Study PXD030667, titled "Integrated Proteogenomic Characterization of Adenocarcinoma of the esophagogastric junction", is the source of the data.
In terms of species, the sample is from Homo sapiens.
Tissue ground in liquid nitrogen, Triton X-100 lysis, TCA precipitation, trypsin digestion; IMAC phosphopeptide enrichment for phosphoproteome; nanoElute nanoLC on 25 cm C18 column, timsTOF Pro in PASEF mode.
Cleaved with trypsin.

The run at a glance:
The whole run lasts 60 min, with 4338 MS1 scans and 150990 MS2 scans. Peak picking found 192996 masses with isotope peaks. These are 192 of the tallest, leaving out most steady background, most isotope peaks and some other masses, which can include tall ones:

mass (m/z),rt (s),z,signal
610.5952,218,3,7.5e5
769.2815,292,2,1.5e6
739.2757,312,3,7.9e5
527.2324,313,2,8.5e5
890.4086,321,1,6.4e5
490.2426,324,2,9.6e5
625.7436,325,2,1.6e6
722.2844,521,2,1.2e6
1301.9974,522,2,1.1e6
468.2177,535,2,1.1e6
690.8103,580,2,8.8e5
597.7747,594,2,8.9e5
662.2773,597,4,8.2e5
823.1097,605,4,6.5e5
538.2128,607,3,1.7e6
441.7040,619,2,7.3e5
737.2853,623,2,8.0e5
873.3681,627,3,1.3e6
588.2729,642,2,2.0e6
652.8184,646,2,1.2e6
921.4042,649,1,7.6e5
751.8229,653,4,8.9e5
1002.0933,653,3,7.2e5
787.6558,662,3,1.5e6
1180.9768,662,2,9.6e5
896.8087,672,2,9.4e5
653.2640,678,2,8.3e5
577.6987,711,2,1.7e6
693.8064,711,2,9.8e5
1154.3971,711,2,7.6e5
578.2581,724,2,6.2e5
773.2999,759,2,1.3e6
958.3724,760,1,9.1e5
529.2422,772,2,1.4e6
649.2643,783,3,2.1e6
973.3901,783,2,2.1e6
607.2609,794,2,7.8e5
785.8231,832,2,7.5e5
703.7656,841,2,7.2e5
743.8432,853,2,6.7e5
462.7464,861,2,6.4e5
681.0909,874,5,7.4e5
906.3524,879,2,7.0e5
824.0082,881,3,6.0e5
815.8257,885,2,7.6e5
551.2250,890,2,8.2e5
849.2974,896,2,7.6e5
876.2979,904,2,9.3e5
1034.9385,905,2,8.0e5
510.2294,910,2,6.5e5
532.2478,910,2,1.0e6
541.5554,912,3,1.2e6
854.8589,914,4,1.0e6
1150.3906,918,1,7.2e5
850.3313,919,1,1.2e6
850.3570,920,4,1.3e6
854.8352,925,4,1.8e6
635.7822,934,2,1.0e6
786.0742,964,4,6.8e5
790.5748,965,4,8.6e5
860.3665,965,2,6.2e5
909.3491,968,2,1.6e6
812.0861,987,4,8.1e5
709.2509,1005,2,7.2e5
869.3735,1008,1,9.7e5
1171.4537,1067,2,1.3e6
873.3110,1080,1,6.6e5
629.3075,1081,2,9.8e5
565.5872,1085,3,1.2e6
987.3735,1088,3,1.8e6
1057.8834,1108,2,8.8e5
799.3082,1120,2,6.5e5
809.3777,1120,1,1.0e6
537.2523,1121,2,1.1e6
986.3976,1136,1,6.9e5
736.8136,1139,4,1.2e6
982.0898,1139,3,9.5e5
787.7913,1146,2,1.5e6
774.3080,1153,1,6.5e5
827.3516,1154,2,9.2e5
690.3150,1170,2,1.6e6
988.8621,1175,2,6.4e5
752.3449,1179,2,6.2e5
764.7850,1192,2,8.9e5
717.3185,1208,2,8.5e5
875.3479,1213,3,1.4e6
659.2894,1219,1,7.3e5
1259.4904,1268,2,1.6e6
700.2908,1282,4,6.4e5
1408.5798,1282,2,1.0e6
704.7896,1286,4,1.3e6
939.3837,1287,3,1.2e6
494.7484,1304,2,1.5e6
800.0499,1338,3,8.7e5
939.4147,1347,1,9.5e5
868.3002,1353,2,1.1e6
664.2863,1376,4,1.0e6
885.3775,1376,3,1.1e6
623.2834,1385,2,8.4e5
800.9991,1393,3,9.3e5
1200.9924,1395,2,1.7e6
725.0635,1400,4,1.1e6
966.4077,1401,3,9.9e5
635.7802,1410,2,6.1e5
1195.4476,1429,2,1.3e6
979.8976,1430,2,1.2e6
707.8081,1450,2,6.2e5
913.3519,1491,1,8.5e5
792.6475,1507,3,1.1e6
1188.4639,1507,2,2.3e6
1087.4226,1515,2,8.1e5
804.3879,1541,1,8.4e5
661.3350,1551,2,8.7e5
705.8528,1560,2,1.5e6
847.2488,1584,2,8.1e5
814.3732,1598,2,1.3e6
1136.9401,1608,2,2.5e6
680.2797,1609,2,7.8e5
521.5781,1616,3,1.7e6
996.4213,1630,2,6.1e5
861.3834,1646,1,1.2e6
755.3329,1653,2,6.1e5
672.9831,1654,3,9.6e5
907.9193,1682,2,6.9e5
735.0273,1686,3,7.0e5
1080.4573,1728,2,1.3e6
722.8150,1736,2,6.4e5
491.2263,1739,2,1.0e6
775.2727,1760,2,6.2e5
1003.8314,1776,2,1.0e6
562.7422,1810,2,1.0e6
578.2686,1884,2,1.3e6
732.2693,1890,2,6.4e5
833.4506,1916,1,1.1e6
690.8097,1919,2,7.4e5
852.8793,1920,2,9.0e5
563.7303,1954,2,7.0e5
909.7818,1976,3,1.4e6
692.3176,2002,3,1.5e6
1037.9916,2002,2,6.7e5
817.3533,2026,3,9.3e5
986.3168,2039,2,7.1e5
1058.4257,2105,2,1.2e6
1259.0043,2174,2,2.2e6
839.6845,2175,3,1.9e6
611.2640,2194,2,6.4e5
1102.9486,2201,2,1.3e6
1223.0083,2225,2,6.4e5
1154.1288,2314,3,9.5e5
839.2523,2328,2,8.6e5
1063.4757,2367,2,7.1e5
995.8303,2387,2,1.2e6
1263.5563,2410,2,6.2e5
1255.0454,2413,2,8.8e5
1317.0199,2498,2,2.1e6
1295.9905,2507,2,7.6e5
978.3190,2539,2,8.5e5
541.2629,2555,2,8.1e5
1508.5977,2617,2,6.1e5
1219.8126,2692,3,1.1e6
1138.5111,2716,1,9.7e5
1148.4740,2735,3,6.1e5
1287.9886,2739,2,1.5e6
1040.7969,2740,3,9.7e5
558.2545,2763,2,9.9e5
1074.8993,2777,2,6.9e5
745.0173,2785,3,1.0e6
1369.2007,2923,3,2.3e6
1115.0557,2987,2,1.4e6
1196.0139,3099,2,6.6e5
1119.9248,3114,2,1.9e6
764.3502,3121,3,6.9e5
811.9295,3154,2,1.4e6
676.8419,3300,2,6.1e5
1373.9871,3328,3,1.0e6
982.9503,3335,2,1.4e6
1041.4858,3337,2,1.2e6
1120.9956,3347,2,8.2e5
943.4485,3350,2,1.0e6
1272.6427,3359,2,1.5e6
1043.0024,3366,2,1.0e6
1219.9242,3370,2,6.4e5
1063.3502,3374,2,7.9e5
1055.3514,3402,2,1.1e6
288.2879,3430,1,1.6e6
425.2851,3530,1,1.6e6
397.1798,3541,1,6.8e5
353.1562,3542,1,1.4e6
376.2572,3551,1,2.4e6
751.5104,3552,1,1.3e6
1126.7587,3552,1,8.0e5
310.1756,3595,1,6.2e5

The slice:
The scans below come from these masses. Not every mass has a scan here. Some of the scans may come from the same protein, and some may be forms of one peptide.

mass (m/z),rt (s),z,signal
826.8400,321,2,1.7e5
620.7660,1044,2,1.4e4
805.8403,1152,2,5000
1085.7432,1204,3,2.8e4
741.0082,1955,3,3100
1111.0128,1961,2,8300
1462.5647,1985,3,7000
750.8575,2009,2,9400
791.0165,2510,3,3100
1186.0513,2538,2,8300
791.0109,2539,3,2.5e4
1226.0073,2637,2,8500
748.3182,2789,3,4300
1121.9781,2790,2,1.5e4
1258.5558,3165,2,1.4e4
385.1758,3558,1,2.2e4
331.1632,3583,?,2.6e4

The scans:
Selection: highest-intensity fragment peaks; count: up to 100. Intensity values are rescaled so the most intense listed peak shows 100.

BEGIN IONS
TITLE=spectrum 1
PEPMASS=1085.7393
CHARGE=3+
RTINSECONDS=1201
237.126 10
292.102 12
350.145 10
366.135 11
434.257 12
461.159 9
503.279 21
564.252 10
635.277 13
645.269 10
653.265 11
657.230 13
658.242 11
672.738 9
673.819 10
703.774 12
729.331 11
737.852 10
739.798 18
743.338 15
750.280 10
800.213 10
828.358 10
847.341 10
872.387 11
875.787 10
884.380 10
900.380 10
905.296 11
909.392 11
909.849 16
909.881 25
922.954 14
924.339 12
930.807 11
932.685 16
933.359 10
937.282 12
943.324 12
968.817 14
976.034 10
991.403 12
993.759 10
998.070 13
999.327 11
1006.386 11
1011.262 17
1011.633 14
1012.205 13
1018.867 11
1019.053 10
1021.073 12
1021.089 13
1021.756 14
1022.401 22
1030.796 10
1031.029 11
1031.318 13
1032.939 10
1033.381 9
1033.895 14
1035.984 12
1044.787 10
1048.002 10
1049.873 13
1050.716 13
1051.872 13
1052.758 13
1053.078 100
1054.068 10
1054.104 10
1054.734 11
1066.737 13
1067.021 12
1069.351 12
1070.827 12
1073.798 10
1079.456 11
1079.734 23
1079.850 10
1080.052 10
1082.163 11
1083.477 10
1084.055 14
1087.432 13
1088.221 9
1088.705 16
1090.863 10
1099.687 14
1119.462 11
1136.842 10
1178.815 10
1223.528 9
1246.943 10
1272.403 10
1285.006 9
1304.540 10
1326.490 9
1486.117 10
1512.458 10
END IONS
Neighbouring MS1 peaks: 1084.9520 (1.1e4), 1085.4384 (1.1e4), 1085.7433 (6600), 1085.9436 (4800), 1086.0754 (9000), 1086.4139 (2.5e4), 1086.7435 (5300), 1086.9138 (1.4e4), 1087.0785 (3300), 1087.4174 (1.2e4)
Fragment assignments: -
Call: no peptide assigned

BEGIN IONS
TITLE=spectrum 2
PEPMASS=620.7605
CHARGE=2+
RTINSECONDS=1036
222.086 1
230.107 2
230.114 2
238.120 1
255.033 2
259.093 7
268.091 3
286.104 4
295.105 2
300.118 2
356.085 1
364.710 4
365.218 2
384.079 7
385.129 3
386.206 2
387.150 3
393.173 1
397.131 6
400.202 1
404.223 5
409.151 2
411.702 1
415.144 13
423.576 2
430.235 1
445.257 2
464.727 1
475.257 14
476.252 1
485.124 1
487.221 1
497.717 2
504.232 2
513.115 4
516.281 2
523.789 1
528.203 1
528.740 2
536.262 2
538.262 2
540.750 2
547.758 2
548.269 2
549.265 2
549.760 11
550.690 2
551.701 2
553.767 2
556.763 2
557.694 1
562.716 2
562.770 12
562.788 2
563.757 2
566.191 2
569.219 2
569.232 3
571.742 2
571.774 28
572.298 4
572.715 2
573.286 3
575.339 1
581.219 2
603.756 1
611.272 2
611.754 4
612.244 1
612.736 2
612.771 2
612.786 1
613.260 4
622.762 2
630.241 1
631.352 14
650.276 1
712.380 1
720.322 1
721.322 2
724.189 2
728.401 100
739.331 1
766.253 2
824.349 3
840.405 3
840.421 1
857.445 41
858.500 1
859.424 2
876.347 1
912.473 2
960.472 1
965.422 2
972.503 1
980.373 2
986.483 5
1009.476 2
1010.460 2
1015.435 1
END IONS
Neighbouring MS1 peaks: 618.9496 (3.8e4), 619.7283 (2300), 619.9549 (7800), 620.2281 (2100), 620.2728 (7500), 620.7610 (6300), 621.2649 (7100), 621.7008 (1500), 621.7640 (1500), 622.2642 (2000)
Fragment assignments: internal TQ (230.114), b2 (255.033), internal EE (259.093), b3-H3PO4 (286.104), a3 (356.085), y7 2+ (364.710), b3 (384.079), y3-H2O (386.206), y3 (404.223), b4-H3PO4 (415.144), y4 (475.257), a4 (485.124), b4 (513.115), y10-NH3 2+ (528.740), b6-H3PO4 (569.219), p-H3PO4 2+ (571.774), p-H2O 2+ (611.754), p-NH3 2+ (612.244), y6 (631.352), y7 (728.401), b8-H3PO4 (739.331), b7 (766.253), y8-NH3 (840.421), y8 (857.445), y9 (986.483)
Call: S[+79.9663]SEEPGVATQR
How sure: moderate
Alternatives: SS[+79.9663]EEPGVATQR (very low)
Source protein: Pleckstrin homology-like domain family B member 1 (PHLDB1, Q86UU1)

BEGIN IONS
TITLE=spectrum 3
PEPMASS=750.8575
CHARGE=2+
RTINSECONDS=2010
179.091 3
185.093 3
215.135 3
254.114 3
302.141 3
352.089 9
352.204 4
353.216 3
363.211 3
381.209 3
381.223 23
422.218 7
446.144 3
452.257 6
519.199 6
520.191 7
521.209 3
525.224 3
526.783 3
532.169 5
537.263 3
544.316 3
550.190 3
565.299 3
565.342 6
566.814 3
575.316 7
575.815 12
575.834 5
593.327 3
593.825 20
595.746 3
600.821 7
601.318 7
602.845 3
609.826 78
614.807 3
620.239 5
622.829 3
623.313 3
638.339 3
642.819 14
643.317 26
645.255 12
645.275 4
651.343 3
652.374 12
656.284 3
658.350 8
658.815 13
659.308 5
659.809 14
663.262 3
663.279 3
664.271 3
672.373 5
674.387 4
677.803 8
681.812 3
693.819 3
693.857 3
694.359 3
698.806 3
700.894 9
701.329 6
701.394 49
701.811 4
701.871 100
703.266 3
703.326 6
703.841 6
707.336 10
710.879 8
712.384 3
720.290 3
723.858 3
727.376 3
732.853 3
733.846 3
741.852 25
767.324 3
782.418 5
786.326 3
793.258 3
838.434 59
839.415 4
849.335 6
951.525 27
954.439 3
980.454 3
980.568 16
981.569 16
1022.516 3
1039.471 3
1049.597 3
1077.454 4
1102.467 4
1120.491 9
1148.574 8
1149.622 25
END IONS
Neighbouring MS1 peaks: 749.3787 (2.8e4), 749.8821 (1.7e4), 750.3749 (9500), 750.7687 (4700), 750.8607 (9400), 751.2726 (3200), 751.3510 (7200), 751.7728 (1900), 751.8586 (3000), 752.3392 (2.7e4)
Fragment assignments: b2 (185.093), b3-H3PO4 (254.114), b3 (352.089), y3-H2O (363.211), y3 (381.223), y4 (452.257), y10 2+ (526.783), b5 (550.190), b6-H3PO4 (565.299), y5 (565.342), y11 2+ (575.316), y12-H3PO4 2+ (609.826), b6-H2O (645.255), y6 (652.374), y13-H3PO4 2+ (658.350), y12 2+ (658.815), b6 (663.279), b13 2+ (677.803), p-H3PO4 2+ (701.871), y13 2+ (707.336), b7 (720.290), p-H2O 2+ (741.852), y8 (838.434), b8 (849.335), y9 (951.525), b11-H3PO4 (1022.516), b11-H2O (1102.467), b11 (1120.491), y11 (1149.622)
Call: SPS[+79.9663]PTLGESLAPHK
How sure: very high
Source protein: Pleckstrin homology-like domain family B member 1 (PHLDB1, Q86UU1)

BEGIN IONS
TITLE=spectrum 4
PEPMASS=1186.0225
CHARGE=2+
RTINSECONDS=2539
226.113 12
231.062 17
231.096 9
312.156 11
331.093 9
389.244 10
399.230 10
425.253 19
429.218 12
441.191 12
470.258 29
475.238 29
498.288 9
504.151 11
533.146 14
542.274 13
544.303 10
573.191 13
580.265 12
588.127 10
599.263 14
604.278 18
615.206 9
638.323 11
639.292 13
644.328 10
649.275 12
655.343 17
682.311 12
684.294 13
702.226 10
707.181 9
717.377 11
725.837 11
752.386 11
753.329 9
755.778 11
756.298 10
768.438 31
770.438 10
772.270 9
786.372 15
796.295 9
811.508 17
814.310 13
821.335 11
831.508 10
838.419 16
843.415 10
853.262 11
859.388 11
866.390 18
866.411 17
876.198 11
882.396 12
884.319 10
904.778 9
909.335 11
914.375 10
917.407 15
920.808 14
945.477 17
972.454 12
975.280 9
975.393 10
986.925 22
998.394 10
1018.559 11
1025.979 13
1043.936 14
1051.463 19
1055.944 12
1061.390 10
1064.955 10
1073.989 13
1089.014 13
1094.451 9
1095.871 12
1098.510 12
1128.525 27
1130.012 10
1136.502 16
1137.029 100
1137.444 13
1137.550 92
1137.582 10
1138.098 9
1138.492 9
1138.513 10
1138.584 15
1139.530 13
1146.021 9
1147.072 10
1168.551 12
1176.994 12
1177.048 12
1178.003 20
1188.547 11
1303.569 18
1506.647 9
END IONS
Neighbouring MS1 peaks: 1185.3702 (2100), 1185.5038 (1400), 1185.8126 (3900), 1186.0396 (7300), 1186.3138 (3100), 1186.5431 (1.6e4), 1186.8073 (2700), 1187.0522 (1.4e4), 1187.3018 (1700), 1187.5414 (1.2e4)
Fragment assignments: b4-H2O (425.253), y3 (475.238), b5 (544.303), y4 (604.278), b6-H2O (655.343), y5 (717.377), b7-H2O (768.438), y14 2+ (914.375), y7 (945.477), y16-H3PO4 2+ (972.454), y17-H2O 2+ (1055.944), y17 2+ (1064.955), p-H3PO4 2+ (1137.029), y10 (1303.569)
Call: KNSITEIS[+79.9663]DNEDDLLEYHR
How sure: moderate
Alternatives: KNSIT[+79.9663]EISDNEDDLLEYHR (very low)
Source protein: Pleckstrin homology-like domain family B member 1 (PHLDB1, Q86UU1)

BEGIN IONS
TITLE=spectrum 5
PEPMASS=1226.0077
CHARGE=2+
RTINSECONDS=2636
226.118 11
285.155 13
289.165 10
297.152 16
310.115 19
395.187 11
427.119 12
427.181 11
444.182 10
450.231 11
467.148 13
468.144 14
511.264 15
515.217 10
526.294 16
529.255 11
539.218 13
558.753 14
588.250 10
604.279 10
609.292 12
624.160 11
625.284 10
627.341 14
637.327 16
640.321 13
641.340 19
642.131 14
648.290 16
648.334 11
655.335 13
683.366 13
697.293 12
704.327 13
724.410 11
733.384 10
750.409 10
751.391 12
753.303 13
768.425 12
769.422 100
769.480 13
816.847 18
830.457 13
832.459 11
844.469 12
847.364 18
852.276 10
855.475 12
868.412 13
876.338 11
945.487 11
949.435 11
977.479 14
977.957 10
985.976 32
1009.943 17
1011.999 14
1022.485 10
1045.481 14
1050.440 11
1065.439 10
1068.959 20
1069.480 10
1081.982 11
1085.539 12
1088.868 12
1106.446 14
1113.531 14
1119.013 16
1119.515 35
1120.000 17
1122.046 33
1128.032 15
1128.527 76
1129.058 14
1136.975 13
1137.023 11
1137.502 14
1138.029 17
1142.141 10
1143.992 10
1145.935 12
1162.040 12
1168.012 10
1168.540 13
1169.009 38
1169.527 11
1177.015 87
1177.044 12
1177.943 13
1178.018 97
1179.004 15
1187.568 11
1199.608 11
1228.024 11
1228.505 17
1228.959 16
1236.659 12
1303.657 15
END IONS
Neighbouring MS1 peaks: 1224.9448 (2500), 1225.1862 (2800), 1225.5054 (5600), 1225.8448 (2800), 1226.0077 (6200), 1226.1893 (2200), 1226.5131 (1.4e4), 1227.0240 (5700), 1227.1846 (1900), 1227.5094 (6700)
Fragment assignments: b2-NH3 (226.118), b5-H3PO4 (526.294), y4 (604.279), b6-H3PO4 (655.335), b6 (753.303), b7-H3PO4 (768.425), y6 (830.457), y7 (945.487), b9-H3PO4 (1050.440), p-H3PO4 2+ (1177.015)
Call: KNSIT[+79.9663]EIS[+79.9663]DNEDDLLEYHR
How sure: low
Alternatives: KNS[+79.9663]ITEIS[+79.9663]DNEDDLLEYHR (very low)
Source protein: Pleckstrin homology-like domain family B member 1 (PHLDB1, Q86UU1)

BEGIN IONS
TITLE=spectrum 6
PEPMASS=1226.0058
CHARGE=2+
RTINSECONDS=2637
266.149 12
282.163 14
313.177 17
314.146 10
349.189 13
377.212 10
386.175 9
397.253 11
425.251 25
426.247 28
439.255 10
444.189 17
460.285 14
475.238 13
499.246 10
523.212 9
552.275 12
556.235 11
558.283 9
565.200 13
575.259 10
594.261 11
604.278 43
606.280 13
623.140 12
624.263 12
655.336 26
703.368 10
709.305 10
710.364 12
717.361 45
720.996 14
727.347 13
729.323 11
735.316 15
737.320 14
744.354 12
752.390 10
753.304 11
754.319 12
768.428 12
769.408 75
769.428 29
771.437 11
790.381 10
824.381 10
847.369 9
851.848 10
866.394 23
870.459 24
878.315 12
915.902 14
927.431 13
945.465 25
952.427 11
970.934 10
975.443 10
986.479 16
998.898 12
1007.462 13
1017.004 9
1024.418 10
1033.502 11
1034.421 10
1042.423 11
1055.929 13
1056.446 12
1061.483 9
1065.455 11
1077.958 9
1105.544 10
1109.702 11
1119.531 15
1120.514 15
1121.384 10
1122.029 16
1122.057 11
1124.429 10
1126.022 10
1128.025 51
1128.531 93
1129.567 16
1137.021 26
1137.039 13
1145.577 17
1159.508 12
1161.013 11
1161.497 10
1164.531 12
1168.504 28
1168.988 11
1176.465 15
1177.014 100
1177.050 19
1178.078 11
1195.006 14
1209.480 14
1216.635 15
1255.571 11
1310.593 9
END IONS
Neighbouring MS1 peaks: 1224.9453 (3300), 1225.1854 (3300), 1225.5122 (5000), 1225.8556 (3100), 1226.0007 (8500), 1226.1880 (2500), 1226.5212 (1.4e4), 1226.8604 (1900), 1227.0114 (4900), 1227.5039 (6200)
Fragment assignments: b4-H3PO4 (425.251), y3 (475.238), y4 (604.278), b5 (624.263), b6-H3PO4 (655.336), y5 (717.361), b6 (753.304), b7-H3PO4 (768.428), b7 (866.394), y15-H3PO4 2+ (915.902), y7 (945.465), y17-H3PO4 2+ (1055.929), p-H3PO4 2+ (1177.014)
Call: KNS[+79.9663]ITEIS[+79.9663]DNEDDLLEYHR
How sure: moderate
Alternatives: KNSIT[+79.9663]EIS[+79.9663]DNEDDLLEYHR (very low)
Source protein: Pleckstrin homology-like domain family B member 1 (PHLDB1, Q86UU1)

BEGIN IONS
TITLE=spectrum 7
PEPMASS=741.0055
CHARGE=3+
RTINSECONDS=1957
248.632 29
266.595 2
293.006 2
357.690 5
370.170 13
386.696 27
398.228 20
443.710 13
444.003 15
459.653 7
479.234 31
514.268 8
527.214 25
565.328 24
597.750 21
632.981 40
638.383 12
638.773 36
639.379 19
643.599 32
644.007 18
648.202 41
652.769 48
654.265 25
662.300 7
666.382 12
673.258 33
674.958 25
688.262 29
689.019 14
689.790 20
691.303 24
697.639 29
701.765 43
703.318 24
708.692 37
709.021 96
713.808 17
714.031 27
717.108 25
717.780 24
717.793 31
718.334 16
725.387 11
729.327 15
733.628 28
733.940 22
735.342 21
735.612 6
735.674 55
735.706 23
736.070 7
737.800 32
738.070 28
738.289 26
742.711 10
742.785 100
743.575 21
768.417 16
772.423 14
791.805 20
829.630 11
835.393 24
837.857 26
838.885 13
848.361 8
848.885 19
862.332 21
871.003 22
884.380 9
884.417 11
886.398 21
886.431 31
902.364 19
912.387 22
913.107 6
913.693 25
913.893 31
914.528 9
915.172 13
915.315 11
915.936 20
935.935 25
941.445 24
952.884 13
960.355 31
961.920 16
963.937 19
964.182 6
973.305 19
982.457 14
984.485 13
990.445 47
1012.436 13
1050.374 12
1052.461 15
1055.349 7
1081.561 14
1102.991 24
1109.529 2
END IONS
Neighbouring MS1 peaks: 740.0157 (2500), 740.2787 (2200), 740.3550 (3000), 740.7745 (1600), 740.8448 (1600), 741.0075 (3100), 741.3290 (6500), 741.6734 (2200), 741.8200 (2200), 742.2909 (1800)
Fragment assignments: y7 2+ (386.696), y9 2+ (527.214), b7 (639.379), y16 2+ (848.361), y18 2+ (912.387), y20-H3PO4 2+ (941.445), y19 2+ (961.920)
Call: LQGVGALGQAASDNS[+79.9663]GPEDAKR
How sure: moderate
Alternatives: LQGVGALGQAAS[+79.9663]DNSGPEDAKR (very low)
Source protein: BOS complex subunit NOMO2 (NOMO2, Q5JPE7) (or a close relative)

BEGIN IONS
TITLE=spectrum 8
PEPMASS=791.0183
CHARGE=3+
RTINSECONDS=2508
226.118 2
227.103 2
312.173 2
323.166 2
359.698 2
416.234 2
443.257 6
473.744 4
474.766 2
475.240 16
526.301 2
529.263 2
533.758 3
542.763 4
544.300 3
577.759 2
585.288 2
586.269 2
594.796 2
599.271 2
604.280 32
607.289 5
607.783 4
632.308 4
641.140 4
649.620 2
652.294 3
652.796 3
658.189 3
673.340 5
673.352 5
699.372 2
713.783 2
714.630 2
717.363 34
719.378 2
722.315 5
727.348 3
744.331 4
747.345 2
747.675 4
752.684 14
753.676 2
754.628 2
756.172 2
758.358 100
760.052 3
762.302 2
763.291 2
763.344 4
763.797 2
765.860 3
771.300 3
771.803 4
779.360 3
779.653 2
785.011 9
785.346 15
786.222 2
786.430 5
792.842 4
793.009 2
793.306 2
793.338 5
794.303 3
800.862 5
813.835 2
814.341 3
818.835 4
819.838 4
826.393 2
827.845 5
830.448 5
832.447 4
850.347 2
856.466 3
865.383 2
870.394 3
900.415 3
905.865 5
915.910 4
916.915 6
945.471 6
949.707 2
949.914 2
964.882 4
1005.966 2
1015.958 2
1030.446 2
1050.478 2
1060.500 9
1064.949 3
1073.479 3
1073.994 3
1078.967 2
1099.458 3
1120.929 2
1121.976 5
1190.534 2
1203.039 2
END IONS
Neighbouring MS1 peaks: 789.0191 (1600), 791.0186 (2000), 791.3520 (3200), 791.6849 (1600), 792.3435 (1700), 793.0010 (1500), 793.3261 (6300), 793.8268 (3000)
Fragment assignments: b2-NH3 (226.118), y2 (312.173), b4 (443.257), y3 (475.240), b5-H2O (526.301), b10-H3PO4 2+ (542.763), b5 (544.300), y4-H2O (586.269), y4 (604.280), b11-H3PO4 2+ (607.289), y10 2+ (652.294), y10 2+ 13C (652.796), b6 (673.352), b12 2+ (713.783), y5 (717.363), b13-H3PO4 2+ (722.315), y12-H3PO4 2+ (744.331), p-H3PO4 3+ (758.358), b13-H2O 2+ (762.302), b13 2+ (771.300), b13 2+ 13C (771.803), p-H2O 3+ (785.011), p-NH3 3+ (785.346), b7 (786.430), y12 2+ (793.306), y13-H3PO4 2+ (800.862), b14-H2O 2+ (818.835), b14 2+ (827.845), y6 (830.448), y14-H3PO4 2+ (865.383), y14-NH3 2+ (905.865), y15-H3PO4 2+ (915.910), y7 (945.471), y15 2+ (964.882), y17-H3PO4 2+ (1015.958), b17 2+ (1030.446), y8 (1060.500), y17 2+ (1064.949), y18 2+ (1121.976)
Call: KNSITEIS[+79.9663]DNEDDLLEYHR
How sure: very high
Source protein: Pleckstrin homology-like domain family B member 1 (PHLDB1, Q86UU1)

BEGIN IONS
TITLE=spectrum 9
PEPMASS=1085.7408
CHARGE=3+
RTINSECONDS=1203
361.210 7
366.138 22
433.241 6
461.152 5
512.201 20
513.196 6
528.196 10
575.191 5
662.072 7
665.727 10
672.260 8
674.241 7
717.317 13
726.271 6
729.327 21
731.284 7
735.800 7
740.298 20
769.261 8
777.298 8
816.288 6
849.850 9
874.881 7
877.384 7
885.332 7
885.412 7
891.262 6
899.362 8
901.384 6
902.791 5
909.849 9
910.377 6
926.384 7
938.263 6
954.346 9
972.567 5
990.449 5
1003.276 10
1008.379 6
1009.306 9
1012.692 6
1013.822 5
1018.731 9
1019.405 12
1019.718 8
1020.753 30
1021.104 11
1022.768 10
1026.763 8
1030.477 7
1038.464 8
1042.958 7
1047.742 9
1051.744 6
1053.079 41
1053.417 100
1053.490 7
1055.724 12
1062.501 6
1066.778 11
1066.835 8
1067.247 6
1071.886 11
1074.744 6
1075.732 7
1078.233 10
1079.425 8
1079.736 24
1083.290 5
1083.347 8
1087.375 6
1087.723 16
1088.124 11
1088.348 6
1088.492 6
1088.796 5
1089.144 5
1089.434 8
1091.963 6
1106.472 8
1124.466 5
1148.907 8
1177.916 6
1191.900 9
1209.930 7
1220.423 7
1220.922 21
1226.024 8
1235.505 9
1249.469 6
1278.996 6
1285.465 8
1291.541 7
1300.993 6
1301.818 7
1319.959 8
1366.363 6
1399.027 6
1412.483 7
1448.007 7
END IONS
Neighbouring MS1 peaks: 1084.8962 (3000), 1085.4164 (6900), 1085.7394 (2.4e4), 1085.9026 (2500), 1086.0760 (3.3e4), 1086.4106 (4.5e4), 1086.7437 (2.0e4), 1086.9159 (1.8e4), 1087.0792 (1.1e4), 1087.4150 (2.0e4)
Fragment assignments: -
Call: no peptide assigned

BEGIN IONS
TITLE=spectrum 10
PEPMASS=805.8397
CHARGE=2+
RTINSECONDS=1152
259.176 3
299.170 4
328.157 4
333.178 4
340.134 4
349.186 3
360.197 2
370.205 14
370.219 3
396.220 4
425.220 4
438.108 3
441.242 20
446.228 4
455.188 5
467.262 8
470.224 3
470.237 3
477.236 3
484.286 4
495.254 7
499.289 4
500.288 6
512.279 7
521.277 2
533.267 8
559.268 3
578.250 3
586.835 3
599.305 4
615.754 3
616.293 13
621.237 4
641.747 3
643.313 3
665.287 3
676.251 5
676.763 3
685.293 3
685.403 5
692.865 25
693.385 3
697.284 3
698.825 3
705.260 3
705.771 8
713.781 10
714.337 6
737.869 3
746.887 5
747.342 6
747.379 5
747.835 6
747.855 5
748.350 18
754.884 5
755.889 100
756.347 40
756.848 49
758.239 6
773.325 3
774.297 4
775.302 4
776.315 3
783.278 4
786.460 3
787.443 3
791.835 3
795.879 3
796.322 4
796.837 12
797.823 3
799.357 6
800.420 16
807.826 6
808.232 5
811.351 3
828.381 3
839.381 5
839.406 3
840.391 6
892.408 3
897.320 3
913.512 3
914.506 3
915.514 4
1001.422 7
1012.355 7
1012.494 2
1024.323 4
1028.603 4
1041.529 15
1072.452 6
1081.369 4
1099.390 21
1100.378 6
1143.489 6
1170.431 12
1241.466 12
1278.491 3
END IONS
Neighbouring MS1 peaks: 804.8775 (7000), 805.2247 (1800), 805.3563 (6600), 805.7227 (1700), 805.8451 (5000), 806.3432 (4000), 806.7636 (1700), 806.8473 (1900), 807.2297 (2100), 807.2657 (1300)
Fragment assignments: internal LGQ (299.170), internal GQAA (328.157), y3 (333.178), b4 (370.205), b5 (441.242), a6 (484.286), b6-NH3 (495.254), b6 (512.279), y5 (559.268), b7 (599.305), y6 (616.293), y12 2+ (621.237), y13-H2O 2+ (676.251), y13-NH3 2+ (676.763), y14-NH3 2+ (705.260), y14 2+ (713.781), b8 (714.337), p-H3PO4 2+ (756.848), y7 (783.278), p-H2O 2+ (796.837), y8-H3PO4 (799.357), b9-NH3 (811.351), b9 (828.381), y8 (897.320), y10-H3PO4 (1001.422), y9 (1012.355), y11-H3PO4 (1072.452), y10-H2O (1081.369), y10 (1099.390), y12-H3PO4 (1143.489), y11 (1170.431), y12 (1241.466), b13 (1278.491)
Call: ALGQAASDNS[+79.9663]GPEDAK
How sure: very high
Source protein: BOS complex subunit NOMO2 (NOMO2, Q5JPE7) (or a close relative)

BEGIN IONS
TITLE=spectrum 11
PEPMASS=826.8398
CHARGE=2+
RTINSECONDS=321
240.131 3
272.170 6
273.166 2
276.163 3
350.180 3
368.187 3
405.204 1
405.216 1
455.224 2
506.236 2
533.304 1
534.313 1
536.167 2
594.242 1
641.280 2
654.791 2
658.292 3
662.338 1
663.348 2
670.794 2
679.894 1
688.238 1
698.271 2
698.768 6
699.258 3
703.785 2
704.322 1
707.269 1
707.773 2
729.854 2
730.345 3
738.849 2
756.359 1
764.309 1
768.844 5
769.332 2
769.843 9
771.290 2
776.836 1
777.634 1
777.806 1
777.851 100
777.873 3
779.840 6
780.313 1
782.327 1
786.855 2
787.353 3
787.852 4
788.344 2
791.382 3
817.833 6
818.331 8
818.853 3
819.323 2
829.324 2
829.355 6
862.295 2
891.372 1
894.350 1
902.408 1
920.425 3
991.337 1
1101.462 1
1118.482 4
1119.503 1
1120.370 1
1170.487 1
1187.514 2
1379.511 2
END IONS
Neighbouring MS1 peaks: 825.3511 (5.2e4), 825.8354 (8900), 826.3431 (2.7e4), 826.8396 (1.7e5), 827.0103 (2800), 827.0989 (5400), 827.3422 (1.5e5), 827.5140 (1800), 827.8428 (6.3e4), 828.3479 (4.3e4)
Fragment assignments: -
Call: unassigned

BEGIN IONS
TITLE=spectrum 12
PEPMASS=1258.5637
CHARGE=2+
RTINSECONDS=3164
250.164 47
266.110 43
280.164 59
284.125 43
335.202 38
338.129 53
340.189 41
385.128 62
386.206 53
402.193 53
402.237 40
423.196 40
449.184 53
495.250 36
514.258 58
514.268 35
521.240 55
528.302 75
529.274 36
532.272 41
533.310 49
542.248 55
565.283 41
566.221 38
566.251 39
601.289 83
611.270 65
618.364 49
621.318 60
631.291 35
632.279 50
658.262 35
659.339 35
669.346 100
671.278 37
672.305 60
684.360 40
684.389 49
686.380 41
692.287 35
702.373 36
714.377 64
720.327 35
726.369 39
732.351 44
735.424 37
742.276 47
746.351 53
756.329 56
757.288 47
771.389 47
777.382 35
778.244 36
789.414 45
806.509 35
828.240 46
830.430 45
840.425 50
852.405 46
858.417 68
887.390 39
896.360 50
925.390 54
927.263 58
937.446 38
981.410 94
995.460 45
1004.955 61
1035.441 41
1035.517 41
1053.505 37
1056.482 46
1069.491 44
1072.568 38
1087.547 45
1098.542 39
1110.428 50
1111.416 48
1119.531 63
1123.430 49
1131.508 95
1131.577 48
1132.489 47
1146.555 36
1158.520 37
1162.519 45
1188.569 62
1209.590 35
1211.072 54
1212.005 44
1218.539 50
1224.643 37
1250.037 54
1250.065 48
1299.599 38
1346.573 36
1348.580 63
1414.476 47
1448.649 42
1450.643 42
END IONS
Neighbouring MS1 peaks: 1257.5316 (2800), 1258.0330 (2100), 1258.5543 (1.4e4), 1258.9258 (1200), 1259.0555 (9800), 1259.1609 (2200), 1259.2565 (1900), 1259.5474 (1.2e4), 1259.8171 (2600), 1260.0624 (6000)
Fragment assignments: b3-H2O (280.164), b5-H2O (514.268), b5 (532.272), b6-H2O (601.289), y5 (659.339), b7-H2O (714.377), y6 (746.351), b8-H2O (771.389), b8 (789.414), b10 (1069.491), b11-H3PO4 (1072.568), y9 (1131.508), y21 2+ (1158.520), p-H3PO4 2+ (1209.590), y10 (1218.539), p-NH3 2+ (1250.065), y12 (1346.573)
Call: LSPAYSLGS[+79.9663]LTGASPC[+57.0215]QSPC[+57.0215]VQR
How sure: very low
Alternatives: LSPAYS[+79.9663]LGSLTGASPC[+57.0215]QSPC[+57.0215]VQR (very low); LS[+79.9663]PAYSLGSLTGASPC[+57.0215]QSPC[+57.0215]VQR (very low); LSPAYSLGSLT[+79.9663]GASPC[+57.0215]QSPC[+57.0215]VQR (very low)
Source protein: Pleckstrin homology-like domain family B member 1 (PHLDB1, Q86UU1)

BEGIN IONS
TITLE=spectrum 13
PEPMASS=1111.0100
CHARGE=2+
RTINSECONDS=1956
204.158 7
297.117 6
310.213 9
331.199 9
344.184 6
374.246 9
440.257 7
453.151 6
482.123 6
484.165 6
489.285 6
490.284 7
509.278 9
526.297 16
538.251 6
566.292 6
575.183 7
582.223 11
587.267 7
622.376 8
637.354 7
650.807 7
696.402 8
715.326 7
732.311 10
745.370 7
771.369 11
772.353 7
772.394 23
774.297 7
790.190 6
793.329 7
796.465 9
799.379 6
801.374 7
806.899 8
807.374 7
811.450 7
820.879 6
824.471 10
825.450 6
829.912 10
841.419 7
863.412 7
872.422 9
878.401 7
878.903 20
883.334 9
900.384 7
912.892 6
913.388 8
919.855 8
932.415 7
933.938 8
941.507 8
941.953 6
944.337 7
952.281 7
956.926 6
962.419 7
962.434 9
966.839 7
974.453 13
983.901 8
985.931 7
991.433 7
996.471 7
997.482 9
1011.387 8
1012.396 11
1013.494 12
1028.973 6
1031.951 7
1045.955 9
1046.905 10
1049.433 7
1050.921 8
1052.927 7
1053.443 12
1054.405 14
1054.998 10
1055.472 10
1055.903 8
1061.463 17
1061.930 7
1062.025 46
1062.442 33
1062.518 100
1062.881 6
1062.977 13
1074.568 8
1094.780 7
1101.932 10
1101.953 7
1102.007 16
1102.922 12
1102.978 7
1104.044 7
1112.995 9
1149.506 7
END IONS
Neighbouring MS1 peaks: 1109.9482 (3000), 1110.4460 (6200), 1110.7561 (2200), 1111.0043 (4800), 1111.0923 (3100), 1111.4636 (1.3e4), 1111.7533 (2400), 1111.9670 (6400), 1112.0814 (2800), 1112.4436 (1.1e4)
Fragment assignments: y3 (374.246), y4 (489.285), b6-NH3 (509.278), b6 (526.297), b8 (696.402), y7 (772.394), a9 (796.465), y16-H3PO4 2+ (799.379), b9 (824.471), y8-H3PO4 (841.419), y18-H3PO4 2+ (863.412), y21-NH3 2+ (1045.955), y9 (1053.443), p-H3PO4 2+ (1062.025), p-H3PO4 2+ 13C (1062.518), p-H2O 2+ (1102.007)
Call: LQGVGALGQAASDNS[+79.9663]GPEDAKR
How sure: high
Source protein: BOS complex subunit NOMO2 (NOMO2, Q5JPE7) (or a close relative)

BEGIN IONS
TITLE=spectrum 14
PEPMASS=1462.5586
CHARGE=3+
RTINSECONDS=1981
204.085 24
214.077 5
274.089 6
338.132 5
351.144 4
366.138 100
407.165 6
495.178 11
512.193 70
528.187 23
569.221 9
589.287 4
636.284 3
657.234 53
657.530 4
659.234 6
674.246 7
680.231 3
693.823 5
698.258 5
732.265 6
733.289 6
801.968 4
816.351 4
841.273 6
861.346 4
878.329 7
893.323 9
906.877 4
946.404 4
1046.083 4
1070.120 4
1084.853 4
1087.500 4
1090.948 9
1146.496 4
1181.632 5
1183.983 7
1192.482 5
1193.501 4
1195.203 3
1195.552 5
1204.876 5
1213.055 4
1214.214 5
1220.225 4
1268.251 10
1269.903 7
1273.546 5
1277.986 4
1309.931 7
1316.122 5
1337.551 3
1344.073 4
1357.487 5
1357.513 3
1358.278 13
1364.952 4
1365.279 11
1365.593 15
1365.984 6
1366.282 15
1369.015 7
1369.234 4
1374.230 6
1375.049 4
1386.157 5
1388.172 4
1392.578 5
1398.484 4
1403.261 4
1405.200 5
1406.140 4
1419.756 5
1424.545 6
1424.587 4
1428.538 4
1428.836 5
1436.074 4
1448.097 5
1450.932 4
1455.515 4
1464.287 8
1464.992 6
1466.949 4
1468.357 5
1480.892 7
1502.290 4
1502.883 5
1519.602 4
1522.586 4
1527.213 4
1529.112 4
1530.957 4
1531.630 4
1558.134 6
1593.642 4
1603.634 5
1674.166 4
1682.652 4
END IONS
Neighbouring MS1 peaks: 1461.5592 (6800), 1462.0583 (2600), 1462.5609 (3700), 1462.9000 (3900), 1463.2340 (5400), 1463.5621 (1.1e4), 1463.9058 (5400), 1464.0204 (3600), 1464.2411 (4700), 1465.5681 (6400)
Fragment assignments: -
Call: none found

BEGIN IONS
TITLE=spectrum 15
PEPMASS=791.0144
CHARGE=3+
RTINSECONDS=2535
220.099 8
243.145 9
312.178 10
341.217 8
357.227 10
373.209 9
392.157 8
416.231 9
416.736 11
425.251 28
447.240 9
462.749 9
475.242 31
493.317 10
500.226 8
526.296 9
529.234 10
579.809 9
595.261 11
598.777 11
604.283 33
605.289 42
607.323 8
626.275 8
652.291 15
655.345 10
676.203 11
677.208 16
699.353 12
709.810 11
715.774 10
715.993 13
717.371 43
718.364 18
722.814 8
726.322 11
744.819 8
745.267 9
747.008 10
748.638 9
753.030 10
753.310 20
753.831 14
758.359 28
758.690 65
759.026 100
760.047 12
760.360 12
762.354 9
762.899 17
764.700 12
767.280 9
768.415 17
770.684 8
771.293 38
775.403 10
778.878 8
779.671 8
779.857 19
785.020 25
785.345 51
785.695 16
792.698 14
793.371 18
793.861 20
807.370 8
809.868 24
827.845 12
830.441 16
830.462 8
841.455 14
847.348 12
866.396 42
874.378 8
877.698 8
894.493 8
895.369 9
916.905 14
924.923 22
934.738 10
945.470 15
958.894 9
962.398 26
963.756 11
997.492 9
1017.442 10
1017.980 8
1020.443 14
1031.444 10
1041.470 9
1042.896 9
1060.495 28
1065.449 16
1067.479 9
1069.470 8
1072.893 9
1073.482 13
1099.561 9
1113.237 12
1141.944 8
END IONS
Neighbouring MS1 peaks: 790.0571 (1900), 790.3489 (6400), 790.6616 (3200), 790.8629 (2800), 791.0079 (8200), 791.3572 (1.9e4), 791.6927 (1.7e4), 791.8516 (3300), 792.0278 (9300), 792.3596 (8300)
Same precursor as scan 8 and at about the same time. A modification may sit on another residue here, which would move the fragments between the two sites. Shared peaks include that scan's y2, y3, y4, y5, y6, y7, y8 and y10 2+.
Fragment assignments: b2 (243.145), y2 (312.178), b4-H3PO4 (425.251), y3 (475.242), b5-H3PO4 (526.296), y4 (604.283), y10 2+ (652.291), b6-H3PO4 (655.345), y5-H2O (699.353), y11 2+ (709.810), y5 (717.371), y12-NH3 2+ (744.819), b6 (753.310), p-H3PO4 3+ (758.359), p-H3PO4 3+ 13C (758.690), p-H3PO4 3+ 13C2 (759.026), b7-H3PO4 (768.415), b13 2+ (771.293), p-H2O 3+ (785.020), p-NH3 3+ (785.345), y13 2+ (809.868), b14 2+ (827.845), y6 (830.462), b7 (866.396), y14 2+ (874.378), y15 2+ (924.923), y7 (945.470), y8 (1060.495)
Call: KNS[+79.9663]ITEISDNEDDLLEYHR
How sure: high
Source protein: Pleckstrin homology-like domain family B member 1 (PHLDB1, Q86UU1)

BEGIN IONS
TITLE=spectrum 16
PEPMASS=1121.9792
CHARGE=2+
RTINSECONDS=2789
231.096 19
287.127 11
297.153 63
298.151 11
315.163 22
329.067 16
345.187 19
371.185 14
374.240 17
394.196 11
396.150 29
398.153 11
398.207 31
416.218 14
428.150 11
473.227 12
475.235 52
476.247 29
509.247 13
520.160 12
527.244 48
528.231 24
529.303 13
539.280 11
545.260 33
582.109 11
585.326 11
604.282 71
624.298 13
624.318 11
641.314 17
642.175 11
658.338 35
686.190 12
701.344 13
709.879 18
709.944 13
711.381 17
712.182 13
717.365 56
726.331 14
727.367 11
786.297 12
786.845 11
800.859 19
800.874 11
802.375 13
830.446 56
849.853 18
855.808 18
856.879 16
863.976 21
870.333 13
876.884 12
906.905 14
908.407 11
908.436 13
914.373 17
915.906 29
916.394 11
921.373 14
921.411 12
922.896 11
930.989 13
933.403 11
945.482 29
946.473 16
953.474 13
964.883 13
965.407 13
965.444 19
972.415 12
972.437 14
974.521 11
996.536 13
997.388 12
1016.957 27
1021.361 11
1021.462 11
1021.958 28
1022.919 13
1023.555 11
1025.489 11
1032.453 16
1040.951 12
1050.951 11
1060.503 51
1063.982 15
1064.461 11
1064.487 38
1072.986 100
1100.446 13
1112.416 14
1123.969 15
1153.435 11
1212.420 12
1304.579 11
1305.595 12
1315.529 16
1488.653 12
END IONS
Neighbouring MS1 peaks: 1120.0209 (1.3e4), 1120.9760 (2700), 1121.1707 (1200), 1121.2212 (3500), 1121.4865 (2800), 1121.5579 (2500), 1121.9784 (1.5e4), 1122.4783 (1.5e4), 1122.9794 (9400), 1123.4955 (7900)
Against scan 15, this peptide measures about 128.08 Da lighter. The peaks in common include scan 15's y3, y4, y5, y6, y7 and y8.
Fragment assignments: internal TE (231.096), b3-H2O (297.153), b3 (315.163), b4-H2O (398.207), b4 (416.218), y3 (475.235), b5-H2O (527.244), b5-NH3 (528.231), b5 (545.260), y4 (604.282), b6-NH3 (641.314), b6 (658.338), y5 (717.365), b7-H3PO4 (727.367), y13-H3PO4 2+ (800.859), y6 (830.446), y13 2+ (849.853), y14 2+ (914.373), y15-H3PO4 2+ (915.906), y7 (945.482), y15 2+ (964.883), y16-H3PO4 2+ (972.437), y8 (1060.503), p-H3PO4 2+ (1072.986), b12-H3PO4 (1315.529)
Call: NSITEIS[+79.9663]DNEDDLLEYHR
How sure: very high
Source protein: Pleckstrin homology-like domain family B member 1 (PHLDB1, Q86UU1)

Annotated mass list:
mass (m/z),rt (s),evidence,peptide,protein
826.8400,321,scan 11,unassigned,-
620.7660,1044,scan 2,S[+79.9663]SEEPGVATQR (site uncertain),PHLDB1
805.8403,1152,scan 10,ALGQAASDNS[+79.9663]GPEDAK,NOMO2 (or a close relative)
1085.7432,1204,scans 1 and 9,unassigned,-
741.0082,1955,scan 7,LQGVGALGQAASDNS[+79.9663]GPEDAKR (site uncertain),NOMO2 (or a close relative)
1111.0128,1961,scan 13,LQGVGALGQAASDNS[+79.9663]GPEDAKR,NOMO2 (or a close relative)
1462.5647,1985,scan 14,unassigned,-
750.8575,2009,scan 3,SPS[+79.9663]PTLGESLAPHK,PHLDB1
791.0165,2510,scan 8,KNSITEIS[+79.9663]DNEDDLLEYHR,PHLDB1
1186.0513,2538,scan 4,KNSITEIS[+79.9663]DNEDDLLEYHR (site uncertain),PHLDB1
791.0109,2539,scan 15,KNS[+79.9663]ITEISDNEDDLLEYHR,PHLDB1
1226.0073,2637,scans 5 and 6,KNS[+79.9663]ITEIS[+79.9663]DNEDDLLEYHR (site uncertain),PHLDB1
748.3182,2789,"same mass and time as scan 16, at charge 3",NSITEIS[+79.9663]DNEDDLLEYHR,PHLDB1
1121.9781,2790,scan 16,NSITEIS[+79.9663]DNEDDLLEYHR,PHLDB1
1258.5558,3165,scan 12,LSPAYSLGS[+79.9663]LTGASPC[+57.0215]QSPC[+57.0215]VQR (site uncertain),PHLDB1
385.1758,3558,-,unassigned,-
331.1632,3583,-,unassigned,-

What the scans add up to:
- Scans 2, 3, 4, 5, 6, 8, 12, 15 and 16: 5 peptides of Pleckstrin homology-like domain family B member 1 (PHLDB1, Q86UU1). These scans cover residues 518-531, 538-560, 576-594 and 664-674 of its 1377 residues.
- Scans 7, 10 and 13: 2 peptides of BOS complex subunit NOMO2 (NOMO2, Q5JPE7). These scans cover residues 1191-1212 of its 1267 residues. Each could also come from a close relative.